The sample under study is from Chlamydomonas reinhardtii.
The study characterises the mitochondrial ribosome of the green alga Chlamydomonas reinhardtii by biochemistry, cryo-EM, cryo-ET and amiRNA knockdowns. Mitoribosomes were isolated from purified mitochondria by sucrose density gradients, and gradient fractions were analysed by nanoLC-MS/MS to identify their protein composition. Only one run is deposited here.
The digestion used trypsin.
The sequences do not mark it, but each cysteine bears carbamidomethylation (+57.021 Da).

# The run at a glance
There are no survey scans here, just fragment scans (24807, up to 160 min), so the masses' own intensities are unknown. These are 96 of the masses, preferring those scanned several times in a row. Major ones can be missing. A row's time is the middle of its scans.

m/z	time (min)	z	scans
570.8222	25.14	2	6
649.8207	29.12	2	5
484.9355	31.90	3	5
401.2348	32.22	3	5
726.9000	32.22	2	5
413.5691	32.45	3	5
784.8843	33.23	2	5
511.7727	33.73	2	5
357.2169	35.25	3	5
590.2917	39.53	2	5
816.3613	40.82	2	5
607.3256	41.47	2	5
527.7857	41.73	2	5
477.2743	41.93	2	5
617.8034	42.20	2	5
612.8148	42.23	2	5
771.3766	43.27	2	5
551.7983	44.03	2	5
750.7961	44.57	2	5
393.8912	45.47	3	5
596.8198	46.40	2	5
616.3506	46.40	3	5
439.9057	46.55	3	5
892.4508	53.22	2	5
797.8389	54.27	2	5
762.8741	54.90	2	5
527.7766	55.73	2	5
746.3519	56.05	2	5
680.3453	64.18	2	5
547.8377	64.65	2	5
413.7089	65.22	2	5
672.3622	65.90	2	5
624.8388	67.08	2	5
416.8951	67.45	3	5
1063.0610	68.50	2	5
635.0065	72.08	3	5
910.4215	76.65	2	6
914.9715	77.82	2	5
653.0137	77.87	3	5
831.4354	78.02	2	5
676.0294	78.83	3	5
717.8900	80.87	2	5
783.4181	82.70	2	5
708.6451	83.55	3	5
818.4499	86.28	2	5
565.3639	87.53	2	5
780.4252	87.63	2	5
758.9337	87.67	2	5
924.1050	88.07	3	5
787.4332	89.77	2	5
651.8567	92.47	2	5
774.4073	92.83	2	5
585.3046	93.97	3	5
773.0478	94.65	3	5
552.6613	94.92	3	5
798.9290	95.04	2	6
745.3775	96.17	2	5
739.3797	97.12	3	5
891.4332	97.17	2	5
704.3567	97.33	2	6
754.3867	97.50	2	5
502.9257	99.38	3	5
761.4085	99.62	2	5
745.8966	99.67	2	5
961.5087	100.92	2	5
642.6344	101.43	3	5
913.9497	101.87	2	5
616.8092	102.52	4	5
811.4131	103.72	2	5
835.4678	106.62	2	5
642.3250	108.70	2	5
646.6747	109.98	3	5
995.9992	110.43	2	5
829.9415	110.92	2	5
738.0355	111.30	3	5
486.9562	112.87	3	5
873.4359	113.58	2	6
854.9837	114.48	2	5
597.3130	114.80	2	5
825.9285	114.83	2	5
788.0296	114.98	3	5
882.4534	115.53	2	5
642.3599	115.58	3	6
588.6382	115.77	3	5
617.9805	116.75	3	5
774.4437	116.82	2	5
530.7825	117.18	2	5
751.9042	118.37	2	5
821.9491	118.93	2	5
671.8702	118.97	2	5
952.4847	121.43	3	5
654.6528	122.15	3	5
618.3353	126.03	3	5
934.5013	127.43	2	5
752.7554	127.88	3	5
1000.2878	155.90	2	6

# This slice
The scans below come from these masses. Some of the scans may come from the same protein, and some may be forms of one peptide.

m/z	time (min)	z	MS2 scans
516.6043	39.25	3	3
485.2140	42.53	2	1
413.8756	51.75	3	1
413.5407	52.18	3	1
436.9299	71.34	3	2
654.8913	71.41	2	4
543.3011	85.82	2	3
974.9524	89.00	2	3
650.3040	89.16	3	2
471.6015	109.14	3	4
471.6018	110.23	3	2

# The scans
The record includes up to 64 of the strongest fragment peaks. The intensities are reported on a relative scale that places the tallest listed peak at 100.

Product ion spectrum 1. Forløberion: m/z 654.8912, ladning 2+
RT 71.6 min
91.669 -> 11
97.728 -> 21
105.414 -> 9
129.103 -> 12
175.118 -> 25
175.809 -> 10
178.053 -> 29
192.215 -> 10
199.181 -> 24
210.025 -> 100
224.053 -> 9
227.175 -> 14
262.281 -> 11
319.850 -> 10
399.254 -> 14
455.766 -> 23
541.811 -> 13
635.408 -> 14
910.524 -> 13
Peaks accounted for: 175.118 is y1; 199.181 is a2; 227.175 is b2; 399.254 is b4; 455.766 is y9^2+; 541.811 is y11^2+; 910.524 is y9
Ranked matches:
#1 LLATPALPGSGRR, probable
Source protein: Uncharacterized protein (CHLRE_16g650700v5, A0A2K3CST5)

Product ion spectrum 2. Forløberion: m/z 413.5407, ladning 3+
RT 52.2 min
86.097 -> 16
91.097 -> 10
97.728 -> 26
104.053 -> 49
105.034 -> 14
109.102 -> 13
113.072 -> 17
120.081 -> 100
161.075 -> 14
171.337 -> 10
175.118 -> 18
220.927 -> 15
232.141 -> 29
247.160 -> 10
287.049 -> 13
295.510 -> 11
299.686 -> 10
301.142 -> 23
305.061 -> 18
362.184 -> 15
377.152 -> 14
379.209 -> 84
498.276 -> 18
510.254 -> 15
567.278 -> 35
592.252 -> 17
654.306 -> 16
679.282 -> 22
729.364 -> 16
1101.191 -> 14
Peaks accounted for: 86.097 is imm(L/I); 104.053 is imm(M); 120.081 is imm(F); 175.118 is y1; 232.141 is y2; 362.184 is y3-NH3; 379.209 is y3; 498.276 is b6; 510.254 is y4; 567.278 is y5; 654.306 is y6; 729.364 is b9
Ranked matches:
#1 IRGGGGSSGMFGR, secure
Source protein: Uncharacterized protein (CHLRE_16g650700v5, A0A2K3CST5)

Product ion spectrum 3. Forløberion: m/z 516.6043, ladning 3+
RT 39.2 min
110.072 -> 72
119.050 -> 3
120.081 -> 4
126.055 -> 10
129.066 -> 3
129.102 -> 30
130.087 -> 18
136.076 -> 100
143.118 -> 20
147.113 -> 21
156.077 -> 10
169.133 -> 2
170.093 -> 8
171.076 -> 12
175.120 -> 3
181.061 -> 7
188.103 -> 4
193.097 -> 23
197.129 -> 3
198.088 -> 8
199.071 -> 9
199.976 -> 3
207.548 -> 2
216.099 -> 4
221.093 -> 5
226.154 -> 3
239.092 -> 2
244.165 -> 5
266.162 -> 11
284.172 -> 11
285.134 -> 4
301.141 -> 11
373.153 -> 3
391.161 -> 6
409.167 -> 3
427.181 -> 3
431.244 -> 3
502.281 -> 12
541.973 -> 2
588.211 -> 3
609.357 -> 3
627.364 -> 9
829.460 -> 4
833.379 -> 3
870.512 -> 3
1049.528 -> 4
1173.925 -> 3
Peaks accounted for: nothing assigned
Ranked matches: not identified

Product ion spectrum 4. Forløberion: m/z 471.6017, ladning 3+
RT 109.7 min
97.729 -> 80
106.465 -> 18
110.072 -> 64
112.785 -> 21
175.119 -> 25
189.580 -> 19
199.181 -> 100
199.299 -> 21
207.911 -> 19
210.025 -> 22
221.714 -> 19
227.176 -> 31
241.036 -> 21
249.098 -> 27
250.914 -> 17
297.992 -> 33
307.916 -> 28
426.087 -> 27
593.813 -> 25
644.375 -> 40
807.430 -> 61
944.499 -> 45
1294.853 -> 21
Peaks accounted for: 110.072 is imm(H); 175.119 is y1; 199.181 is a2; 227.176 is b2; 593.813 is y9^2+; 644.375 is y5; 807.430 is y6; 944.499 is y7
Ranked matches:
#1 LLLEHYNELLR, secure
Source protein: Uncharacterized protein (CHLRE_16g650700v5, A0A2K3CST5)

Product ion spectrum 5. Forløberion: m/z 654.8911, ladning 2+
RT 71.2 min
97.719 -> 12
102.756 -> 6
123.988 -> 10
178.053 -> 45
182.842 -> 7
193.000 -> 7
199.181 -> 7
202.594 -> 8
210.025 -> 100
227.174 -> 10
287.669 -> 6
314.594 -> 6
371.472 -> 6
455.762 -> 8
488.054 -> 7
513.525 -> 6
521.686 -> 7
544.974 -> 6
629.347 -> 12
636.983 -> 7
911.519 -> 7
Peaks accounted for: 199.181 is a2; 227.174 is b2; 455.762 is y9^2+; 629.347 is y6
Ranked matches:
#1 LLATPALPGSGRR, probable
Source protein: Uncharacterized protein (CHLRE_16g650700v5, A0A2K3CST5)

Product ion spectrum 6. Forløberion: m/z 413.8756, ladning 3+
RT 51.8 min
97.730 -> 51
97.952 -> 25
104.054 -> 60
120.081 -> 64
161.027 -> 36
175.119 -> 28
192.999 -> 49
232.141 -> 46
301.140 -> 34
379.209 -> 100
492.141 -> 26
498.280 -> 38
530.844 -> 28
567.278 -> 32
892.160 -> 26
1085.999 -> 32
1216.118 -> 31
Peaks accounted for: 104.054 is imm(M); 120.081 is imm(F); 175.119 is y1; 232.141 is y2; 379.209 is y3; 498.280 is b6; 567.278 is y5
Ranked matches:
#1 IRGGGGSSGMFGR at M+1, probable
Source protein: Uncharacterized protein (CHLRE_16g650700v5, A0A2K3CST5)

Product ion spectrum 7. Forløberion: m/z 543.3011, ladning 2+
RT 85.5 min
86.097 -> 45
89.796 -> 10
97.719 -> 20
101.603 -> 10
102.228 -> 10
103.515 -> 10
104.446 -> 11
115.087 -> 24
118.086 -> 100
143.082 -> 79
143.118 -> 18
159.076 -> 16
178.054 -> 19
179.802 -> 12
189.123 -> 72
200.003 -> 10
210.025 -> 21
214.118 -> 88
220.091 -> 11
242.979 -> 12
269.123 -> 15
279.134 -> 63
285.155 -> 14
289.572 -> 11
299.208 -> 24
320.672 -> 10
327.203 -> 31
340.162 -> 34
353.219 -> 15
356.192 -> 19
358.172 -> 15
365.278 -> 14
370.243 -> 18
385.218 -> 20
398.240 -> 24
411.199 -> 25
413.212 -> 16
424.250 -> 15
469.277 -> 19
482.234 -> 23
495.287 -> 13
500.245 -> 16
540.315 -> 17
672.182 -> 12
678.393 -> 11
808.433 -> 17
Peaks accounted for: 86.097 is imm(L/I); 115.087 is a2; 118.086 is y1; 143.082 is b2; 159.076 is internal-AS; 189.123 is y2; 214.118 is b3; 285.155 is internal-AAAA; 299.208 is a4; 327.203 is b4; 370.243 is a5; 398.240 is b5; 469.277 is b6; 540.315 is b7; 808.433 is b11-H2O
Ranked matches:
#1 AAALAAAAGASAAV, secure
Source protein: Uncharacterized protein (CHLRE_16g650700v5, A0A2K3CST5)

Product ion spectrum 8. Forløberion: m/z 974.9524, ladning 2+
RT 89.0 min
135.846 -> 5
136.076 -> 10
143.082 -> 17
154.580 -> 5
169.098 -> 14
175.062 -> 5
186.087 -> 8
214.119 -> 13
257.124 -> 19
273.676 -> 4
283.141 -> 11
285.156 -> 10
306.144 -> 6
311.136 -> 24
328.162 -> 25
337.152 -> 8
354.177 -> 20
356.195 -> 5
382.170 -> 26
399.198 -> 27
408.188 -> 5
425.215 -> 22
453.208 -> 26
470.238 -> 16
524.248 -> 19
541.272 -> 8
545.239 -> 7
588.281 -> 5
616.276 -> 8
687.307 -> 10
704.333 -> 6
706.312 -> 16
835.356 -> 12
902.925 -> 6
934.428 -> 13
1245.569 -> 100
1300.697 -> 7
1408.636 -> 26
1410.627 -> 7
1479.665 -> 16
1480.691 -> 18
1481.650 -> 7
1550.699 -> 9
Peaks accounted for: 136.076 is imm(Y); 143.082 is b2; 186.087 is internal-AN; 214.119 is b3; 257.124 is internal-AAN; 306.144 is internal-AAY; 311.136 is b4-NH3; 328.162 is b4; 382.170 is b5-NH3; 399.198 is b5; 453.208 is b6-NH3; 470.238 is b6; 524.248 is b7-NH3; 541.272 is b7; 687.307 is b8-NH3; 704.333 is b8; 706.312 is y5; 835.356 is y6; 934.428 is y7; 1245.569 is y10; 1408.636 is y11; 1479.665 is y12; 1550.699 is y13
Ranked matches:
#1 AAANAAAYPVDVEHSFCR, secure
Source protein: Uncharacterized protein (CHLRE_16g650700v5, A0A2K3CST5)

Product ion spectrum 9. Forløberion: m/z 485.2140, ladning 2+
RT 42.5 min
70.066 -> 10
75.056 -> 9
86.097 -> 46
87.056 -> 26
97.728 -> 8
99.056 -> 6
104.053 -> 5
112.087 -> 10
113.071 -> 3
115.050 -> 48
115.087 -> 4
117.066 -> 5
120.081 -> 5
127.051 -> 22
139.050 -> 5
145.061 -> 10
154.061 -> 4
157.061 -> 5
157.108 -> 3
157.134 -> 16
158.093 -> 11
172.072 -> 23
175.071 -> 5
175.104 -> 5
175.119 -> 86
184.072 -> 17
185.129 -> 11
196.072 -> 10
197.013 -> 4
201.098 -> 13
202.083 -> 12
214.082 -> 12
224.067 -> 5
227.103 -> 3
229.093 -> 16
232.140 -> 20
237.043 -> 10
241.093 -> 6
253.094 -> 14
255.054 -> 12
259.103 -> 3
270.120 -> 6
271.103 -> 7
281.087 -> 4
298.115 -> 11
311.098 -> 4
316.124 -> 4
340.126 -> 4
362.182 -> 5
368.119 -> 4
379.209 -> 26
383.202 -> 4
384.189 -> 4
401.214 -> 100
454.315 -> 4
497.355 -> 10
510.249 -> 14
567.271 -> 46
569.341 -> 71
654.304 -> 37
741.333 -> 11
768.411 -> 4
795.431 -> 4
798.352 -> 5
Relative to scan 2, the neutral mass is about 269.19 Da lighter. Shared peaks include scan 2's y1, y2, y3, y4, y5 and y6. Moved by the same mass: that scan's b6 to 229.093 (b4 here).
Peaks accounted for: 87.056 is a2; 104.053 is imm(M); 112.087 is imm(R-NH3); 115.050 is b2; 117.066 is internal-GS-CO; 120.081 is imm(F); 127.051 is internal-GS-H2O; 145.061 is internal-GS; 154.061 is b3-H2O; 157.061 is internal-SS-H2O; 157.108 is y1-H2O; 158.093 is y1-NH3; 172.072 is b3; 175.071 is internal-SS; 175.119 is y1; 184.072 is internal-GGS-H2O; 201.098 is a4; 202.083 is internal-GGS; 229.093 is b4; 232.140 is y2; 259.103 is internal-GGGS; 298.115 is b5-H2O; 316.124 is b5; 362.182 is y3-NH3; 379.209 is y3; 510.249 is y4; 567.271 is y5; 654.304 is y6; 741.333 is y7; 798.352 is y8
Ranked matches:
#1 GGGGSSGMFGR, secure
Source protein: Uncharacterized protein (CHLRE_16g650700v5, A0A2K3CST5)

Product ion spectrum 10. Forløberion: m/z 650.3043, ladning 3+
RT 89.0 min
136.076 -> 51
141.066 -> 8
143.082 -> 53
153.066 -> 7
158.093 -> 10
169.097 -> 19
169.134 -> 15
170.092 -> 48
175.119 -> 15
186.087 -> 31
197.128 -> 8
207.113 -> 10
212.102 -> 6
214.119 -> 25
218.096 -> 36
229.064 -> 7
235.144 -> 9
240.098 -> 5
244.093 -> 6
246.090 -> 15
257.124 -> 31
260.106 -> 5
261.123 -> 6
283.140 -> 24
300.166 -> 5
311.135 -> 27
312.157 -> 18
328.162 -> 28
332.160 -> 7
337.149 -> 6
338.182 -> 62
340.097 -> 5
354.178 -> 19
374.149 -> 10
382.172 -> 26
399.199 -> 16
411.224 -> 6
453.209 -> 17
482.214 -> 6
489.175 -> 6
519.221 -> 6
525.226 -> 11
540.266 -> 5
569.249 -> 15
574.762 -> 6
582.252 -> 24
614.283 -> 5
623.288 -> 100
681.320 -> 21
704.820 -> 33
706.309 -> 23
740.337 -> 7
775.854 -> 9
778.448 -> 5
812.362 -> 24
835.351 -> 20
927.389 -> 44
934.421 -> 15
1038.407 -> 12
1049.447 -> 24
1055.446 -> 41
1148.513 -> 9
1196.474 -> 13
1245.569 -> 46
Same neutral mass as scan 8, at another charge and at about the same time. The peaks in common include that scan's b2, b3, b4, b5, y5, y6, y7 and y10.
Peaks accounted for: 136.076 is imm(Y); 143.082 is b2; 158.093 is y1-NH3; 169.134 is internal-PV-CO; 175.119 is y1; 186.087 is internal-AN; 197.128 is internal-PV; 214.119 is b3; 257.124 is internal-AAN; 261.123 is internal-YP; 300.166 is a4; 311.135 is b4-NH3; 312.157 is internal-PVD; 328.162 is b4; 332.160 is internal-AYP; 382.172 is b5-NH3; 399.199 is b5; 411.224 is internal-PVDV; 453.209 is b6-NH3; 482.214 is y3; 525.226 is y8^2+; 540.266 is internal-PVDVE; 569.249 is y4; 574.762 is y9^2+; 614.283 is y10-H2O^2+; 623.288 is y10^2+; 704.820 is y11^2+; 706.309 is y5; 740.337 is y12^2+; 775.854 is y13^2+; 835.351 is y6; 934.421 is y7; 1049.447 is y8; 1148.513 is y9; 1245.569 is y10
Ranked matches:
#1 AAANAAAYPVDVEHSFCR, secure
Source protein: Uncharacterized protein (CHLRE_16g650700v5, A0A2K3CST5)
Probable co-eluting peptide: NMQDMVEDYR, 2+, precursor 650.77. Ions: 246.090 is b2; 338.182 is y2; 374.149 is b3; 489.175 is b4; 582.252 is y4; 681.320 is y5; 812.362 is y6; 927.389 is y7; 1055.446 is y8

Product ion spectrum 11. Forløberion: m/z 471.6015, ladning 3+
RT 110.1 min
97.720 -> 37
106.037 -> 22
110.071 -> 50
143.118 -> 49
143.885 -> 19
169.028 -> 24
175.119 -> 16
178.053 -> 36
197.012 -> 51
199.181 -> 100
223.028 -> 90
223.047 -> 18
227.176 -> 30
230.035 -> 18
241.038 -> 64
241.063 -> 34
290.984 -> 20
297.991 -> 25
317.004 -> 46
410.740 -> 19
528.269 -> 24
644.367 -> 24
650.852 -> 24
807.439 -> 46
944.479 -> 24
The same precursor as scan 4 and at about the same time. Shared peaks include that scan's b2, y1, y5, y6 and y7.
Peaks accounted for: 110.071 is imm(H); 175.119 is y1; 199.181 is a2; 227.176 is b2; 528.269 is y8-H2O^2+; 644.367 is y5; 807.439 is y6; 944.479 is y7
Ranked matches:
#1 LLLEHYNELLR, secure
Source protein: Uncharacterized protein (CHLRE_16g650700v5, A0A2K3CST5)

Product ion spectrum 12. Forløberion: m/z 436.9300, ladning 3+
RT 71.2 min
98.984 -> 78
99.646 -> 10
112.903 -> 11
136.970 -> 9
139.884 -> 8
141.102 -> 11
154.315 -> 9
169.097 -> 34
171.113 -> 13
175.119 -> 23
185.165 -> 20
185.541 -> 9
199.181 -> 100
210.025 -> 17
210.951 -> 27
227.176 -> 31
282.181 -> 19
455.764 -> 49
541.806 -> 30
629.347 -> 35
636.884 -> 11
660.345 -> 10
Same neutral mass as scan 1, at another charge and at about the same time. Recurring here: scan 1's b2, y1, y9^2+ and y11^2+.
Peaks accounted for: 141.102 is internal-PA-CO; 169.097 is internal-PA; 175.119 is y1; 199.181 is a2; 227.176 is b2; 282.181 is internal-PAL; 455.764 is y9^2+; 541.806 is y11^2+; 629.347 is y6
Ranked matches:
#1 LLATPALPGSGRR, probable
Source protein: Uncharacterized protein (CHLRE_16g650700v5, A0A2K3CST5)

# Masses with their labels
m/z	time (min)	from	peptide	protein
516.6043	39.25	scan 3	unknown	-
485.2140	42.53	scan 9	GGGGSSGMFGR	Uncharacterized protein (A0A2K3CST5)
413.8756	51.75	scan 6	IRGGGGSSGMFGR at M+1	Uncharacterized protein (A0A2K3CST5)
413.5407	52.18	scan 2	IRGGGGSSGMFGR	Uncharacterized protein (A0A2K3CST5)
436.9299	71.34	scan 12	LLATPALPGSGRR	Uncharacterized protein (A0A2K3CST5)
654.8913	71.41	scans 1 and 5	LLATPALPGSGRR	Uncharacterized protein (A0A2K3CST5)
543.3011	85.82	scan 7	AAALAAAAGASAAV	Uncharacterized protein (A0A2K3CST5)
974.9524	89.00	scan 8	AAANAAAYPVDVEHSFCR	Uncharacterized protein (A0A2K3CST5)
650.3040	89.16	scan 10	AAANAAAYPVDVEHSFCR	Uncharacterized protein (A0A2K3CST5)
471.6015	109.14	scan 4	LLLEHYNELLR	Uncharacterized protein (A0A2K3CST5)
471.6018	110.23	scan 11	LLLEHYNELLR	Uncharacterized protein (A0A2K3CST5)

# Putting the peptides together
- Scans 1, 2, 4, 5, 6, 7, 8, 9, 10, 11 and 12: 6 peptides of Uncharacterized protein (CHLRE_16g650700v5, A0A2K3CST5). These scans cover residues 787-812, 821-838 and 859-883 of its 883 residues.